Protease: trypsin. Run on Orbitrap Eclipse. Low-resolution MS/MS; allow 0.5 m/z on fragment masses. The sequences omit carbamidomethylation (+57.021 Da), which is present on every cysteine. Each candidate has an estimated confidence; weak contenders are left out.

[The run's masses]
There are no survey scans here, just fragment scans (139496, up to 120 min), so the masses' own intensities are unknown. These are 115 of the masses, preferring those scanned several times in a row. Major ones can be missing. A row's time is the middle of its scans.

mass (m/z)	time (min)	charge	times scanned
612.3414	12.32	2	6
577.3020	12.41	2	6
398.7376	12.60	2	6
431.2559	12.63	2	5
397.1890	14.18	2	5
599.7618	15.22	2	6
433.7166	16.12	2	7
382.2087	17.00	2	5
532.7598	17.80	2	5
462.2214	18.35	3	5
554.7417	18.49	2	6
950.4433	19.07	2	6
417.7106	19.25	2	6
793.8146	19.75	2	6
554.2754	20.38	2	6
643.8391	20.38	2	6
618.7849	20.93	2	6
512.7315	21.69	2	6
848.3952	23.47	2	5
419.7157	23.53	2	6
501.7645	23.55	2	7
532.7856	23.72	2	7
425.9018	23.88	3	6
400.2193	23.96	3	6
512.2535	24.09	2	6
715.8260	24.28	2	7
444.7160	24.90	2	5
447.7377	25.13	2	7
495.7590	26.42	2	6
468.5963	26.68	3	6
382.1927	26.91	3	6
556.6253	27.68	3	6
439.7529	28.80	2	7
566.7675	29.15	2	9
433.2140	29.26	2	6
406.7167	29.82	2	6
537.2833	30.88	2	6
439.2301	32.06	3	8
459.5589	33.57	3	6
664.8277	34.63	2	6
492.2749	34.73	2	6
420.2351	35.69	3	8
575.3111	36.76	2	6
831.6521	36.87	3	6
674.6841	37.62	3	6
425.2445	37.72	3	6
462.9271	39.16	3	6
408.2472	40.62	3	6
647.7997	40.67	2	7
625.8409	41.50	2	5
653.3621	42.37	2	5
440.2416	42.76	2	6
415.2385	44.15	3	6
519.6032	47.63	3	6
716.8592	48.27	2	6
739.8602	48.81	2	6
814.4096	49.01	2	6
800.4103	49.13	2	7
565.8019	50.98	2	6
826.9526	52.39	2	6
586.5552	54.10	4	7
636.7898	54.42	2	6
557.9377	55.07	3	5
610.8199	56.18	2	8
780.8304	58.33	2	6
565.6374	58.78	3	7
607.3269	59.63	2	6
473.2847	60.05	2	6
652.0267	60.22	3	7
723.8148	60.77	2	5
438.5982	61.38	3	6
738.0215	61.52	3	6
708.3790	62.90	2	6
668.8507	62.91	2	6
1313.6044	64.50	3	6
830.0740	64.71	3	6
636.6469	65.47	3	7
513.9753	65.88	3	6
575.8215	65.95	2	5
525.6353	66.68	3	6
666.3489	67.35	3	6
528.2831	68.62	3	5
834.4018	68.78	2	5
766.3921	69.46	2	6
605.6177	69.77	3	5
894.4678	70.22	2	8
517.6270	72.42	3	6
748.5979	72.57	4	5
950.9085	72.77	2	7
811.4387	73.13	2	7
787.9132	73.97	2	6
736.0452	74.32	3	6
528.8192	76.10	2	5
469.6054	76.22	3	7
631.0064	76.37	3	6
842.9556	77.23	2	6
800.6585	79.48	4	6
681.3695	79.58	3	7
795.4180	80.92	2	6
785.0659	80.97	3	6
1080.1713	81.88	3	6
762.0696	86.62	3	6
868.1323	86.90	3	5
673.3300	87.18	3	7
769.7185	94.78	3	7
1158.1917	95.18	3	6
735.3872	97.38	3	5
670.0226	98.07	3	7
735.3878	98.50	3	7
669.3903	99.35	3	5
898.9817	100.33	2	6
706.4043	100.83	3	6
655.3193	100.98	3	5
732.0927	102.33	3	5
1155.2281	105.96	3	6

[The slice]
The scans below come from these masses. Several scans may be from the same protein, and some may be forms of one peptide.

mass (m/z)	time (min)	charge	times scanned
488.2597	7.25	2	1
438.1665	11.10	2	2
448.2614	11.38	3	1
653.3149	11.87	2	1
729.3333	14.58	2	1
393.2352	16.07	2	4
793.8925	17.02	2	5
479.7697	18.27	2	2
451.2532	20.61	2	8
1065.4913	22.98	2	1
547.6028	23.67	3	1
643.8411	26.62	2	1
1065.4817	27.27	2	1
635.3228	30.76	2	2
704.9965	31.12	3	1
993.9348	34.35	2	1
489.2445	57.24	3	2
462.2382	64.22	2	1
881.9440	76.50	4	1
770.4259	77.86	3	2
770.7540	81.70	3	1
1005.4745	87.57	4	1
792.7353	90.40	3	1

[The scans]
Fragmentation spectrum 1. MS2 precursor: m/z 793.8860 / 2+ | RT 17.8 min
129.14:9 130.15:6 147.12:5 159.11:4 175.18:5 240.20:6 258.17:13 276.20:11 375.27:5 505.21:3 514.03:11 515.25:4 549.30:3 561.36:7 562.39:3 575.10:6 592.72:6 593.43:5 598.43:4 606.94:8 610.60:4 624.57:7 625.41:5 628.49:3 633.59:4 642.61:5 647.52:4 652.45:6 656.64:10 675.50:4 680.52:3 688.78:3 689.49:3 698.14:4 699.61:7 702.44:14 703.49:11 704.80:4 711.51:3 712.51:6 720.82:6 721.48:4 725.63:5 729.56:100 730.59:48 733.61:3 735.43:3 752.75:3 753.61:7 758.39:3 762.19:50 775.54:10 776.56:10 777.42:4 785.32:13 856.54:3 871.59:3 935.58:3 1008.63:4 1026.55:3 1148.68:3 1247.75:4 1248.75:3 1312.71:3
Top candidate: KEQEHM[+15.9949]INWVEK [0.99]
Peak labels: 129.14 = y1-H2O; 147.12 = y1; 159.11 = imm W; 240.20 = b2-H2O; 258.17 = b2; 276.20 = y2; 375.27 = y3; 514.03 = b8^2+; 561.36 = y4; 562.39 = y4 iso1; 606.94 = b9^2+; 652.45 = b5; 656.64 = b10^2+ or y10-H2O^2+; 675.50 = y5; 729.56 = y11^2+; 935.58 = y7; 1008.63 = b8-H2O; 1026.55 = b8; 1312.71 = y10-NH3

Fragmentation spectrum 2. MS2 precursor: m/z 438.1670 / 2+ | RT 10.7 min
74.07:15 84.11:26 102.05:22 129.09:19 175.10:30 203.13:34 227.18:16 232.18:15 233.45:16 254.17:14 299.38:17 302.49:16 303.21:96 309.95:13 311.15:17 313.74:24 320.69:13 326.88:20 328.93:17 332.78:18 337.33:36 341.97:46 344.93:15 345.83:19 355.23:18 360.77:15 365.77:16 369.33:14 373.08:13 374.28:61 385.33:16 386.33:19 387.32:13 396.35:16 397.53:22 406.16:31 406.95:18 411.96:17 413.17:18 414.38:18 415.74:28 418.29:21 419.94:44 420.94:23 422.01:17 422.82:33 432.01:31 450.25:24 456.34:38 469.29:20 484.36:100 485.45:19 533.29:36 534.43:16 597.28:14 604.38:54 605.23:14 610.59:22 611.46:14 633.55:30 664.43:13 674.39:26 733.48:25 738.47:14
Top candidate: GHCECGR [0.85]
Peak labels: 175.10 = y1; 232.18 = y2; 355.23 = b3; 374.28 = y3-H2O; 484.36 = b4; 485.45 = b4 iso1

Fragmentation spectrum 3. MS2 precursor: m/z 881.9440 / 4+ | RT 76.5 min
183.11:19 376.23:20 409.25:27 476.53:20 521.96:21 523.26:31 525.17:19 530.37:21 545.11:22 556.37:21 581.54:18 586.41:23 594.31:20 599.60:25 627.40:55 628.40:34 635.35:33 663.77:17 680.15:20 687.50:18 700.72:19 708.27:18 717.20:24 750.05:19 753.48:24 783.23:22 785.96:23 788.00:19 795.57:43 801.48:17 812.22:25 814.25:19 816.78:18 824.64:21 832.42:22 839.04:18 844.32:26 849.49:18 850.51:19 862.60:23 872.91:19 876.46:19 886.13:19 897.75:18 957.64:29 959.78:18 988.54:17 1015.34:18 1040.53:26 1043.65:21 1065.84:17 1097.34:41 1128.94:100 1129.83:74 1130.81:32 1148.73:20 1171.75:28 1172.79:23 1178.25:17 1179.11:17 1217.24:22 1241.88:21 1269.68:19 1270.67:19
Top candidate: RGQLTAPACSQVPLQDYQSALEASM[+15.9949]KPFISSK [0.90]
Peak labels: 521.96 = b10^2+; 556.37 = b5; 581.54 = y5; 627.40 = b6; 635.35 = b12^2+; 785.96 = y21^3+; 795.57 = b8; 959.78 = y17^2+; 1040.53 = y9; 1128.94 = y20^2+; 1178.25 = y21^2+; 1269.68 = b12; 1270.67 = b12 iso1

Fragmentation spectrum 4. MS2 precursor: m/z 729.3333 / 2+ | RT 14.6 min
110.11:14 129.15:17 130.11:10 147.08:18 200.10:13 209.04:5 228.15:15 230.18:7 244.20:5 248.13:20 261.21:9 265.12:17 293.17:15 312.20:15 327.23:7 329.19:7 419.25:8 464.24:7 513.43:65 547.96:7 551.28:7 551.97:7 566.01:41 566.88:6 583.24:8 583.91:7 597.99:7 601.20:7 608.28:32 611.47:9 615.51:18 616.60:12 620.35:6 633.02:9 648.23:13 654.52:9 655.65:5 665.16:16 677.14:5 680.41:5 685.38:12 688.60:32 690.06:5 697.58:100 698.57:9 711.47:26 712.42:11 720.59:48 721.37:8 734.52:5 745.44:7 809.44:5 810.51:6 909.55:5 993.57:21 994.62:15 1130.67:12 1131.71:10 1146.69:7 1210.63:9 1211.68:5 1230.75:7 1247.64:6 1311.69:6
Top candidate: EYLQDRM[+15.9949]EETK [0.99]
Peak labels: 129.15 = y1-H2O; 147.08 = y1; 230.18 = y2-H2O; 248.13 = y2; 265.12 = a2; 293.17 = b2; 327.23 = y5^2+; 583.24 = y9^2+; 665.16 = y10^2+; 720.59 = precursor-H2O^2+; 809.44 = y6; 1210.63 = b9; 1211.68 = b9 iso1

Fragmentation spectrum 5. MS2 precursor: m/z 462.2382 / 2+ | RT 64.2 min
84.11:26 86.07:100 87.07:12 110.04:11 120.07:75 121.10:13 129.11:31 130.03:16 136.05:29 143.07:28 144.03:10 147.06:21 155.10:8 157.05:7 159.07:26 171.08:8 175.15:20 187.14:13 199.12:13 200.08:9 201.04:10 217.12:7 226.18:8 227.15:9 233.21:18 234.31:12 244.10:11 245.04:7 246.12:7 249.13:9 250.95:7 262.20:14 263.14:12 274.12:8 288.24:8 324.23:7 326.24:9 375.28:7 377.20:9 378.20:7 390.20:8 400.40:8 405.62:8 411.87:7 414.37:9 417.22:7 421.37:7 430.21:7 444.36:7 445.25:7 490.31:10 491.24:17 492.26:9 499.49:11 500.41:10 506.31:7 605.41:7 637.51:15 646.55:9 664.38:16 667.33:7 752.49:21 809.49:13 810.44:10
Top candidate: SSSISSIDK [0.95]
Peak labels: 86.07 = imm L/I; 129.11 = y1-H2O; 147.06 = y1 or a2; 157.05 = b2-H2O; 175.15 = b2; 244.10 = b3-H2O or y2-H2O; 262.20 = y2 or b3

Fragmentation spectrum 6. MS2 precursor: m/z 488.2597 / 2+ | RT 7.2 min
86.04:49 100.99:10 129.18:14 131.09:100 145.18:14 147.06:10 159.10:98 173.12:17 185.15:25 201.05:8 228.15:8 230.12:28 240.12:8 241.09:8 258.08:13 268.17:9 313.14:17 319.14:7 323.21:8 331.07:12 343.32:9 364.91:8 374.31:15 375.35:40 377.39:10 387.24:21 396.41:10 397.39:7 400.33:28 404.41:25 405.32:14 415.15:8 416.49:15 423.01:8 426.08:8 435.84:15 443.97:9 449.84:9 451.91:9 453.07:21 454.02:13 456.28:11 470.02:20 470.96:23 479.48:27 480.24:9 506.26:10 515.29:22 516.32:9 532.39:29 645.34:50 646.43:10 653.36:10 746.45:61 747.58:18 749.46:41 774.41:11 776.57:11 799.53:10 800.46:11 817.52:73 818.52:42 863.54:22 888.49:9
Top candidate: SAATLQQEK [0.95]
Peak labels: 86.04 = imm L/I; 129.18 = y1-H2O; 131.09 = a2; 147.06 = y1; 159.10 = b2; 230.12 = b3; 313.14 = b4-H2O; 323.21 = y5^2+; 364.91 = y6-H2O^2+; 387.24 = y3-NH3; 479.48 = precursor-H2O^2+; 515.29 = y4-NH3; 516.32 = y4-NH3 iso1; 532.39 = y4; 645.34 = y5; 646.43 = y5 iso1; 746.45 = y6; 747.58 = y6 iso1; 800.46 = y7-NH3; 817.52 = y7; 818.52 = y7 iso1; 888.49 = y8

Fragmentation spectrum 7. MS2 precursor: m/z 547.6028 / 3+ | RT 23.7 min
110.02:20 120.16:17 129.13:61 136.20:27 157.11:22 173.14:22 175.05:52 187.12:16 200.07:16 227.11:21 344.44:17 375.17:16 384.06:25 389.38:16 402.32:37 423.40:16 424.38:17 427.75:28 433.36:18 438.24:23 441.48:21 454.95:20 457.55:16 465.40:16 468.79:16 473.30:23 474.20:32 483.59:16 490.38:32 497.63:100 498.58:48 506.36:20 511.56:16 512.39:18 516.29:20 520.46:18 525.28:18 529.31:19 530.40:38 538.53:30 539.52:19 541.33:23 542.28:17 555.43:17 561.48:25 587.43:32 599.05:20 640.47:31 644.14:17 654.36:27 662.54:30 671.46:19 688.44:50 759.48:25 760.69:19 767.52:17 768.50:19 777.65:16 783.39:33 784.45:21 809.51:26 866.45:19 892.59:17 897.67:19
Top candidate: GSCHIGGNVATNAGGLR [0.98]
Peak labels: 110.02 = imm H; 173.14 = y3^2+; 175.05 = y1; 402.32 = y4; 473.30 = y5; 587.43 = y6; 688.44 = y7; 759.48 = y8; 783.39 = b8; 784.45 = b8 iso1

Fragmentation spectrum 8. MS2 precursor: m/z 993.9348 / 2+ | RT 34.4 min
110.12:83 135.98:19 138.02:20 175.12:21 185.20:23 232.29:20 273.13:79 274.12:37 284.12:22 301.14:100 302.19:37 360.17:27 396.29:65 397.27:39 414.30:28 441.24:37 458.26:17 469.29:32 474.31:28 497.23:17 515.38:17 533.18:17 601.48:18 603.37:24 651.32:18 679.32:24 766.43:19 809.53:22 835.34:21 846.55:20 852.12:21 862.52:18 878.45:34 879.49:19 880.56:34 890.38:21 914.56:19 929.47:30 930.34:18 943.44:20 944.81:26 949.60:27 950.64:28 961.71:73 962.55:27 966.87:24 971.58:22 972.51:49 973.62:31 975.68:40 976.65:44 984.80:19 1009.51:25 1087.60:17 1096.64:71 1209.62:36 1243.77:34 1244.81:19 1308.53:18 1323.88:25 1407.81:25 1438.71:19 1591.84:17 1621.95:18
Top candidate: ALM[+15.9949]AM[+15.9949]NNLSENYENQGR [0.99]
Peak labels: 135.98 = imm Y; 175.12 = y1; 185.20 = b2; 232.29 = y2; 360.17 = y3; 474.31 = y4; 603.37 = y5; 766.43 = y6; 862.52 = y7-H2O; 880.56 = y7; 949.60 = y16-H2O^2+; 984.80 = precursor-H2O^2+; 1009.51 = y8; 1096.64 = y9; 1209.62 = y10; 1323.88 = y11

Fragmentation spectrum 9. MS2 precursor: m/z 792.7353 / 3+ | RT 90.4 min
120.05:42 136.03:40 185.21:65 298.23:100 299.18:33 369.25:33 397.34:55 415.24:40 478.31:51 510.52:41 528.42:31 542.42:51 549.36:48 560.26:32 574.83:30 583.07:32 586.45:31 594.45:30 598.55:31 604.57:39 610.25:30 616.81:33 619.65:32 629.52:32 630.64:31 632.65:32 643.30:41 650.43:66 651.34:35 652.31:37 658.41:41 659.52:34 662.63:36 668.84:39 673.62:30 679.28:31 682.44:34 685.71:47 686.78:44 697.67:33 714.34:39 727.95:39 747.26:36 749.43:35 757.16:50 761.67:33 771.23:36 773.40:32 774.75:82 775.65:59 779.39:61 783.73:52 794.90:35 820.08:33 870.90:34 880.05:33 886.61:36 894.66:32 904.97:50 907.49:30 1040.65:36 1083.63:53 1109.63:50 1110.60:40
Top candidate: ALLVLWDINTQSNEETAGM[+15.9949]VR [0.99]
Peak labels: 185.21 = b2; 298.23 = b3; 397.34 = b4; 478.31 = y4; 510.52 = b5; 549.36 = y5; 619.65 = y11^2+; 650.43 = y6; 651.34 = y6 iso1; 779.39 = y7; 783.73 = y14^2+; 1109.63 = y10; 1110.60 = y10 iso1

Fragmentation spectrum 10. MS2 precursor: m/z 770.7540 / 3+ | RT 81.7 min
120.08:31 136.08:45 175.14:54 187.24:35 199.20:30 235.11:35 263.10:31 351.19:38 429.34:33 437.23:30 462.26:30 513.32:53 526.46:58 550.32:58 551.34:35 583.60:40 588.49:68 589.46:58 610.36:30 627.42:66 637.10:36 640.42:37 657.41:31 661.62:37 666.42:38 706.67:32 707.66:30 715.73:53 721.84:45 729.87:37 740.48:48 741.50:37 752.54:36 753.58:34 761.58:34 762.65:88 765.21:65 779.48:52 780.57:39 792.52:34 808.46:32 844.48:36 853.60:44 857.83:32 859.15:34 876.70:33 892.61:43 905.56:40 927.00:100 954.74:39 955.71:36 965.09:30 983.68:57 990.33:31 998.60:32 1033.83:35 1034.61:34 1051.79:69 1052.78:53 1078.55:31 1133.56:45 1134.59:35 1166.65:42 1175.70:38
Top candidate: FPTLTNIN[+0.9840]ENNPTLLNPIKR [0.30]; FPTLTNINENN[+0.9840]PTLLNPIKR [0.30]; FPTLTN[+0.9840]INENNPTLLNPIKR [0.25]; FPTLTNINEN[+0.9840]NPTLLNPIKR [0.10]
Peak labels under the best match: 120.08 = imm F; 175.14 = y1; 513.32 = y4; 583.60 = y10^2+; 610.36 = y5-NH3; 627.42 = y5; 640.42 = y11^2+; 740.48 = y6; 762.65 = y13^2+; 853.60 = y7; 954.74 = y8; 1033.83 = y18^2+; 1051.79 = y9; 1052.78 = y9 iso1

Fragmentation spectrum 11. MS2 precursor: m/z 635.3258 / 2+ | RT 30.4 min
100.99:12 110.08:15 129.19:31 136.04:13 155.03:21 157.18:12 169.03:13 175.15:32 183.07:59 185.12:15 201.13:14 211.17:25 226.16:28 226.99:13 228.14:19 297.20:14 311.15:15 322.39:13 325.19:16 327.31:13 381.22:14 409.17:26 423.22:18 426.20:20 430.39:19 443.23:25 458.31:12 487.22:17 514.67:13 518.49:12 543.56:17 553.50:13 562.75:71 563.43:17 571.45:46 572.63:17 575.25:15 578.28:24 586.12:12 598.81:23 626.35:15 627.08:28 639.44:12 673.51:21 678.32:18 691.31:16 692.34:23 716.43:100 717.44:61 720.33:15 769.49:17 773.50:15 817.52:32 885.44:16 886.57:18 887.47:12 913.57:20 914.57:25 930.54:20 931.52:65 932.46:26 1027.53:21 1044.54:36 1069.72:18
Top candidate: GAPLNTPVTEDR [0.90]
Peak labels: 129.19 = b2; 157.18 = y1-H2O; 175.15 = y1; 226.16 = b3; 571.45 = y10^2+; 626.35 = precursor-H2O^2+; 716.43 = y6; 817.52 = y7; 931.52 = y8; 932.46 = y8 iso1; 1027.53 = y9-NH3; 1044.54 = y9

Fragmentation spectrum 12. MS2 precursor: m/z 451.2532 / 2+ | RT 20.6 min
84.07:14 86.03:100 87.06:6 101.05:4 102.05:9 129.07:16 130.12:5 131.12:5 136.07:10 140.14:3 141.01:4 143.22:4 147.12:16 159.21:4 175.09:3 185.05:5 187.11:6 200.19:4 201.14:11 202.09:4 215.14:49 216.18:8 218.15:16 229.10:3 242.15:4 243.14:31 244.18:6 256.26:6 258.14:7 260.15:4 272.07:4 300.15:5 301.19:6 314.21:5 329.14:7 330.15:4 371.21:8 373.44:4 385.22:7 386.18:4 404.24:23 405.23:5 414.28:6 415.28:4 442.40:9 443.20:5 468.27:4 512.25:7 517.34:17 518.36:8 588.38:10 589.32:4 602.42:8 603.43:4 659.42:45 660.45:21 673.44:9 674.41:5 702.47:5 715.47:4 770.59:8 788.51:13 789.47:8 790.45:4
Top candidate: LEAALGEAK [0.98]
Peak labels: 129.07 = y1-H2O; 147.12 = y1; 200.19 = y2-H2O; 201.14 = y2-NH3; 215.14 = a2; 218.15 = y2; 243.14 = b2; 314.21 = b3; 385.22 = b4; 404.24 = y4; 405.23 = y4 iso1; 442.40 = precursor-H2O^2+; 517.34 = y5; 518.36 = y5 iso1; 588.38 = y6; 589.32 = y6 iso1; 659.42 = y7; 660.45 = y7 iso1; 788.51 = y8; 789.47 = y8 iso1

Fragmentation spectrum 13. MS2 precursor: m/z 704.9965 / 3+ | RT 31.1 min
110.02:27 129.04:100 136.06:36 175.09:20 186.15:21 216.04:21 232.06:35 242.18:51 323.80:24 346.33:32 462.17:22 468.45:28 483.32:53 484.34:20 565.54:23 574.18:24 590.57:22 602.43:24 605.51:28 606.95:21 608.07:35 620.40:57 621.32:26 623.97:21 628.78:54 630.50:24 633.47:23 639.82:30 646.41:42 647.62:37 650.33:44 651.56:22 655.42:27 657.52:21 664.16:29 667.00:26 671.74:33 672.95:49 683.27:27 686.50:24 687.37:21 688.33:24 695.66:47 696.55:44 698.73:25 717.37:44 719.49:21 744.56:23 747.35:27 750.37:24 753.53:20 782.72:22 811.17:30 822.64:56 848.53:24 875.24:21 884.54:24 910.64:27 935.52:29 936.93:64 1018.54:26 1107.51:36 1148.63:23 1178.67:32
Top candidate: LKVEGYSGTAGDSMAYHNGR [0.99]
Peak labels: 110.02 = imm H; 136.06 = imm Y; 175.09 = y1; 232.06 = y2; 242.18 = b2 or y4^2+; 323.80 = y5^2+; 346.33 = y3; 468.45 = b9^2+ or y8^2+; 483.32 = y4; 484.34 = y4 iso1; 633.47 = b13^2+; 646.41 = y5; 717.37 = y6; 822.64 = y16^2+; 848.53 = y7; 884.54 = b17^2+; 935.52 = y8 or b9; 1107.51 = y10; 1178.67 = b12 or y11

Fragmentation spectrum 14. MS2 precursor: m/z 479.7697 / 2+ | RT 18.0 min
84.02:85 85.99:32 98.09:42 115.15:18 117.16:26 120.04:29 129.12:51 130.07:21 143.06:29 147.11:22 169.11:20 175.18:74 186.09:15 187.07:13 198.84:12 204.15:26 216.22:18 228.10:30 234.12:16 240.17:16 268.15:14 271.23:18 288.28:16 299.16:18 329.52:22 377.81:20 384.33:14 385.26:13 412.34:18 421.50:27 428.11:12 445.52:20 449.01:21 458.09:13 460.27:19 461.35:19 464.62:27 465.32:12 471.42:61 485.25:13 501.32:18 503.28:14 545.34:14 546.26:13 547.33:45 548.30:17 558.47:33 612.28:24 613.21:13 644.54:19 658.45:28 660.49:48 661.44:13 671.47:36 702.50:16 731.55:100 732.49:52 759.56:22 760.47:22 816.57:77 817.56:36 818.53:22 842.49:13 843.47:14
Top candidate: QVGTDGLLR [0.70]
Peak labels: 175.18 = y1; 228.10 = b2; 268.15 = b3-NH3; 288.28 = y2; 384.33 = y3-NH3; 501.32 = b5; 558.47 = b6; 671.47 = b7; 731.55 = y7; 732.49 = y7 iso1

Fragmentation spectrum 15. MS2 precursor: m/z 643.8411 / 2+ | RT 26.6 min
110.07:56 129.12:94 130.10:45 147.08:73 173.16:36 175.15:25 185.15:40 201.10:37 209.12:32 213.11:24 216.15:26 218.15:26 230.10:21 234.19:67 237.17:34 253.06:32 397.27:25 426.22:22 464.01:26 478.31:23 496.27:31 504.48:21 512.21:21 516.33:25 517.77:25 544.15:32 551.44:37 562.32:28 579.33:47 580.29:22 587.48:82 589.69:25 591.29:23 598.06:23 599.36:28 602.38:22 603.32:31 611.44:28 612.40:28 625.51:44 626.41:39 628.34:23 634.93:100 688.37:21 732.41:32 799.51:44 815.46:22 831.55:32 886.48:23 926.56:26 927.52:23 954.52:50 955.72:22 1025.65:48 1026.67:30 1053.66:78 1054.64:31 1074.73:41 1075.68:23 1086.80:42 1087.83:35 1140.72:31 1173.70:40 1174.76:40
Top candidate: ISGVDRYYVSK [0.95]
Peak labels: 129.12 = y1-H2O; 147.08 = y1; 173.16 = a2; 201.10 = b2; 216.15 = y2-H2O; 230.10 = a3; 234.19 = y2; 496.27 = y4; 544.15 = y9^2+; 587.48 = y10^2+; 611.44 = b6-NH3; 628.34 = b6; 634.93 = precursor-H2O^2+; 815.46 = y6; 926.56 = a8; 954.52 = b8; 955.72 = b8 iso1; 1053.66 = b9; 1054.64 = b9 iso1; 1086.80 = y9; 1087.83 = y9 iso1; 1140.72 = b10; 1173.70 = y10

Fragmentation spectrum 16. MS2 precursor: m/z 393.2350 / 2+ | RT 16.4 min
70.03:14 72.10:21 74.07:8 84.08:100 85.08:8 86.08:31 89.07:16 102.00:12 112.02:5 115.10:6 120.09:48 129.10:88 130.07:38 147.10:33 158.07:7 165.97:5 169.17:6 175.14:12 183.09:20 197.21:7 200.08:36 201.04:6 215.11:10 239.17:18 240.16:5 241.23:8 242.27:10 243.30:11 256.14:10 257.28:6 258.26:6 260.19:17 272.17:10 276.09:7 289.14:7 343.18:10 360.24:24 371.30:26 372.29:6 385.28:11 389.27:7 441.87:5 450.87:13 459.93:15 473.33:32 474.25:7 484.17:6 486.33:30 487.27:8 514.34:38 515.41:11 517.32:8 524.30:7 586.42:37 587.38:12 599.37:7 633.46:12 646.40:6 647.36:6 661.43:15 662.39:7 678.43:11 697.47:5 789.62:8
Top candidate: AQILAGGR [0.95]
Peak labels: 86.08 = imm L/I; 158.07 = y1-NH3; 175.14 = y1; 183.09 = b2-NH3; 200.08 = b2; 215.11 = y2-NH3; 272.17 = y3-NH3; 289.14 = y3; 343.18 = y4-NH3; 360.24 = y4; 473.33 = y5; 474.25 = y5 iso1; 586.42 = y6; 587.38 = y6 iso1; 697.47 = y7-NH3

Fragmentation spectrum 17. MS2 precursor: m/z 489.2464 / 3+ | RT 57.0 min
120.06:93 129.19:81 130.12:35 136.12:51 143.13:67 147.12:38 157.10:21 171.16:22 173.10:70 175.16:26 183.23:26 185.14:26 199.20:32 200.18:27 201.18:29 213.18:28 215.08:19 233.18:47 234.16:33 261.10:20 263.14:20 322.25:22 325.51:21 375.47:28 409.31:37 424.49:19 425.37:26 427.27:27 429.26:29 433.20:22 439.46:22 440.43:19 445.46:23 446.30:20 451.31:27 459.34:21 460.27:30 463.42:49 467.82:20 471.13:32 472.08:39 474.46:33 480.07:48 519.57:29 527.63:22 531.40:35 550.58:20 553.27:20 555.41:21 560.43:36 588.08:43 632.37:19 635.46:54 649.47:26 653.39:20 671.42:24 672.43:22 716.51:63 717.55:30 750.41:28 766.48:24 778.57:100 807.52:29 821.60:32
Top candidate: QNKM[+15.9949]MTGELRNK [0.75]; QNKMM[+15.9949]TGELRNK [0.20]
Peak labels under the best match: 129.19 = y1-H2O; 147.12 = y1; 215.08 = a2; 261.10 = y2; 409.31 = y7^2+; 649.47 = b5; 716.51 = y6; 717.55 = y6 iso1; 750.41 = b6; 807.52 = b7

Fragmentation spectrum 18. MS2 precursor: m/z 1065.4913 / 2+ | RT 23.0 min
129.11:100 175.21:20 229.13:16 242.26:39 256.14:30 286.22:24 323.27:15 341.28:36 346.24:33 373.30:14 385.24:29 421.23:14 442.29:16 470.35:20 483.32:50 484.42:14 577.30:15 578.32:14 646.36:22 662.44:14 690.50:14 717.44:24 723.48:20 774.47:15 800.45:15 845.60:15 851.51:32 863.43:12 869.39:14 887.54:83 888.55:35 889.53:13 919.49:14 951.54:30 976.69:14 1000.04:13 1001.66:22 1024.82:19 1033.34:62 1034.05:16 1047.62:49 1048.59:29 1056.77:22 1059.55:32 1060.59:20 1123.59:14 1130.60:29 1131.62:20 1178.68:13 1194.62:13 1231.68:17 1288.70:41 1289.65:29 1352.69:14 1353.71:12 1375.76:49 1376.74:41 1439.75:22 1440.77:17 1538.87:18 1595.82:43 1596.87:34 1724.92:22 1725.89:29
Top candidate: LKVEGYSGTAGDSM[+15.9949]AYHNGR with an M+1 precursor [0.99]
Peak labels: 175.21 = y1; 242.26 = b2; 323.27 = b3-H2O; 341.28 = b3; 346.24 = y3; 442.29 = a4; 470.35 = b4; 483.32 = y4; 484.42 = y4 iso1; 646.36 = y5; 662.44 = a6; 690.50 = b6; 717.44 = y6; 951.54 = y8; 1123.59 = y10; 1178.68 = b12; 1194.62 = y11; 1352.69 = y13; 1353.71 = y13 iso1; 1439.75 = y14; 1440.77 = y14 iso1

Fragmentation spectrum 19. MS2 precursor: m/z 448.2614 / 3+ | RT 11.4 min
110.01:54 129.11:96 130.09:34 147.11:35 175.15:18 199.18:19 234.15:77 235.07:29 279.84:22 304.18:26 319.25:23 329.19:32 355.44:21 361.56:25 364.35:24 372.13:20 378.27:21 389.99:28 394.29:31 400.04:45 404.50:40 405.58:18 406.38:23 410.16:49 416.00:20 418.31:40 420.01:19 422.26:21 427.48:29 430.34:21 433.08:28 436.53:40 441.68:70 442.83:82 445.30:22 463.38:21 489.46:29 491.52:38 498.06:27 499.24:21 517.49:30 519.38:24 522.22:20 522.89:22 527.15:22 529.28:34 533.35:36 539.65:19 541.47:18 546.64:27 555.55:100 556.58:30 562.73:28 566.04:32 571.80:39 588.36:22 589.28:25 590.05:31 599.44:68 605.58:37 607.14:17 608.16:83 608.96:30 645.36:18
Top candidate: KHRPKPHLDSK [0.95]
Peak labels: 110.01 = imm H; 129.11 = y1-H2O; 147.11 = y1; 234.15 = y2; 394.29 = a3; 422.26 = b3; 441.68 = b7^2+; 498.06 = b8^2+; 519.38 = b4; 539.65 = y9^2+; 555.55 = b9^2+; 608.16 = y10^2+

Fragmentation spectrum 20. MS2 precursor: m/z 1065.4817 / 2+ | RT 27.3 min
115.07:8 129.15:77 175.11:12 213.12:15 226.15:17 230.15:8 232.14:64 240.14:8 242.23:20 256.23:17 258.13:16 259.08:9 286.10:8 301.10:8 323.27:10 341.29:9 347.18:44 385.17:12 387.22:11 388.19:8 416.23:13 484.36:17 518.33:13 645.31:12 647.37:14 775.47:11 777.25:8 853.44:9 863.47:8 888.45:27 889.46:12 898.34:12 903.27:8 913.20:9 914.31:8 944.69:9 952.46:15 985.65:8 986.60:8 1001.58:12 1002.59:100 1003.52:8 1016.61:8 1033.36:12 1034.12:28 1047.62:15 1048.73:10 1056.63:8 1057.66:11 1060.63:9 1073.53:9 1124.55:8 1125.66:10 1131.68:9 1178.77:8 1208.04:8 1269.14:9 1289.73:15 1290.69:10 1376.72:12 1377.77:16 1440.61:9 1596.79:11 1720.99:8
Against scan 13, this peptide measures about 16.98 Da heavier. Shared peaks include scan 13's y1 and y2. Moved by the same mass: scan 13's y10 to 1124.55.
Top candidate: LKVEGYSGTAGDSM[+15.9949]AYHN[+0.9840]GR [0.98]
Peak labels: 175.11 = y1; 232.14 = y2; 242.23 = b2; 323.27 = b3-H2O; 341.29 = b3; 347.18 = y3; 484.36 = y4; 647.37 = y5; 777.25 = b7; 952.46 = y8; 1056.63 = precursor-H2O^2+; 1124.55 = y10; 1178.77 = b12; 1440.61 = y14

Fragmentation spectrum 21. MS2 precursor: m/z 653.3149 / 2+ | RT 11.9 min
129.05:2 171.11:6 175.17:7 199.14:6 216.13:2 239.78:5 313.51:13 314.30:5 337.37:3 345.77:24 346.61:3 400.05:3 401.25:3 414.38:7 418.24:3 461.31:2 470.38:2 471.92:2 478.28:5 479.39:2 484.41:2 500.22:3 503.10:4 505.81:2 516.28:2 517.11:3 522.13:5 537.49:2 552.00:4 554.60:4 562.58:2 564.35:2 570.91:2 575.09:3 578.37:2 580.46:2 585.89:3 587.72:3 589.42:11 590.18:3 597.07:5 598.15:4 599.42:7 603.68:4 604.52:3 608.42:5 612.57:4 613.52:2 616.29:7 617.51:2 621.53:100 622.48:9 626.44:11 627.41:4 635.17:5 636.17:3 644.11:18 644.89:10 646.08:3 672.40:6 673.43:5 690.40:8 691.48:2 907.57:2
Top candidate: VVNTSDPDM[+15.9949]RR [0.99]
Peak labels: 171.11 = a2; 175.17 = y1; 199.14 = b2; 345.77 = y5^2+; 414.38 = b4; 461.31 = y3-NH3; 478.28 = y3; 616.29 = b6; 644.11 = precursor-H2O^2+; 672.40 = y5-H2O; 690.40 = y5; 691.48 = y5 iso1

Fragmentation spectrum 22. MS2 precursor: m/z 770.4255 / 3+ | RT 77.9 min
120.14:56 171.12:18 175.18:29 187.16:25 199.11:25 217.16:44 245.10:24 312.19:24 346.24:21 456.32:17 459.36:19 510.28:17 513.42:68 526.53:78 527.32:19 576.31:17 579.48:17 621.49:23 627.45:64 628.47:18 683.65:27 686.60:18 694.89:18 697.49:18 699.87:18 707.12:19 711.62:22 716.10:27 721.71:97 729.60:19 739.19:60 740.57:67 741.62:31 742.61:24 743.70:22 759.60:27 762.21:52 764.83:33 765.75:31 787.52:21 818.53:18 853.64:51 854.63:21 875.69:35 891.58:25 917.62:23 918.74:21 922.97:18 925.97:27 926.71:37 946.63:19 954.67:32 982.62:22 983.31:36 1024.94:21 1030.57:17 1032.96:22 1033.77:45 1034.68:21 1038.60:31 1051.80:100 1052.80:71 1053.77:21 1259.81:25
Top candidate: FPTLTNINENNPTLLNPIKR [0.99]
Peak labels: 120.14 = imm F; 175.18 = y1; 217.16 = a2; 245.10 = b2; 346.24 = b3; 459.36 = b4; 513.42 = y4; 526.53 = y9^2+; 627.45 = y5; 628.47 = y5 iso1; 721.71 = y19^3+; 740.57 = y6; 741.62 = y6 iso1; 762.21 = y13^2+; 764.83 = precursor-H2O^3+; 787.52 = b7; 818.53 = y14^2+; 853.64 = y7; 854.63 = y7 iso1; 875.69 = y15^2+; 925.97 = y16^2+; 954.67 = y8; 982.62 = y17^2+; 1030.57 = b9; 1051.80 = y9; 1052.80 = y9 iso1

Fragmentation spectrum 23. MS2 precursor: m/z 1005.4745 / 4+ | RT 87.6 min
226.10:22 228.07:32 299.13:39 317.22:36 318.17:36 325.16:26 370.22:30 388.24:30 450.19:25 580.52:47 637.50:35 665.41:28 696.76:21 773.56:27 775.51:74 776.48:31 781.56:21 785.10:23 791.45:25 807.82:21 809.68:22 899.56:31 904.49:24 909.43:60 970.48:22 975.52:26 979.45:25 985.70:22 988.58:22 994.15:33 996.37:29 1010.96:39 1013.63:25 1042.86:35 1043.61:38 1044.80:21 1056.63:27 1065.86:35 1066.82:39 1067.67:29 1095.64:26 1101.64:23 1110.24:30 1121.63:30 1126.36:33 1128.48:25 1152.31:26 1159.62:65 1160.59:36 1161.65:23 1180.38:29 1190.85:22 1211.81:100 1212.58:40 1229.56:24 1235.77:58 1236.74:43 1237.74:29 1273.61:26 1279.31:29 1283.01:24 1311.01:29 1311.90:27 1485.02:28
Top candidate: ASSAAPGYFAEYALGNDLHQDGGLLLNNPSALAM[+15.9949]HECK [0.90]
Peak labels: 228.07 = b3-H2O; 299.13 = b4-H2O; 317.22 = b4; 370.22 = b5-H2O; 388.24 = b5; 580.52 = y10^2+; 637.50 = y11^2+; 791.45 = y6; 904.49 = y7; 975.52 = y8; 1042.86 = y19^2+; 1056.63 = y29^3+; 1159.62 = y10; 1160.59 = y10 iso1; 1273.61 = y11; 1311.01 = y24^2+ or y37-H2O^3+

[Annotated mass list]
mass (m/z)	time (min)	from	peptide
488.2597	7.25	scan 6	SAATLQQEK
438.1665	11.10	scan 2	GHCECGR
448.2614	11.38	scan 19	KHRPKPHLDSK
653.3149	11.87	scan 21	VVNTSDPDM[+15.9949]RR
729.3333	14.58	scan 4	EYLQDRM[+15.9949]EETK
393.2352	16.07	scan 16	AQILAGGR
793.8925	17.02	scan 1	KEQEHM[+15.9949]INWVEK
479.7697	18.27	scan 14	QVGTDGLLR (uncertain)
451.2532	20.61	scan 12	LEAALGEAK
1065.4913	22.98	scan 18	LKVEGYSGTAGDSM[+15.9949]AYHNGR with an M+1 precursor
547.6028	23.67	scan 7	GSCHIGGNVATNAGGLR
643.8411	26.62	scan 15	ISGVDRYYVSK
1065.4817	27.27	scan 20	LKVEGYSGTAGDSM[+15.9949]AYHN[+0.9840]GR
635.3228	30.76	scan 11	GAPLNTPVTEDR
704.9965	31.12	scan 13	LKVEGYSGTAGDSMAYHNGR
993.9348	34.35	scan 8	ALM[+15.9949]AM[+15.9949]NNLSENYENQGR
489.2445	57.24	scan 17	QNKM[+15.9949]MTGELRNK (site uncertain)
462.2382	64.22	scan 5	SSSISSIDK
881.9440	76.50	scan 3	RGQLTAPACSQVPLQDYQSALEASM[+15.9949]KPFISSK
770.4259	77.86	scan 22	FPTLTNINENNPTLLNPIKR
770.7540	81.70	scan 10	FPTLTNIN[+0.9840]ENNPTLLNPIKR (site uncertain)
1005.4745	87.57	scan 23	ASSAAPGYFAEYALGNDLHQDGGLLLNNPSALAM[+15.9949]HECK
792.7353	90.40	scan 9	ALLVLWDINTQSNEETAGM[+15.9949]VR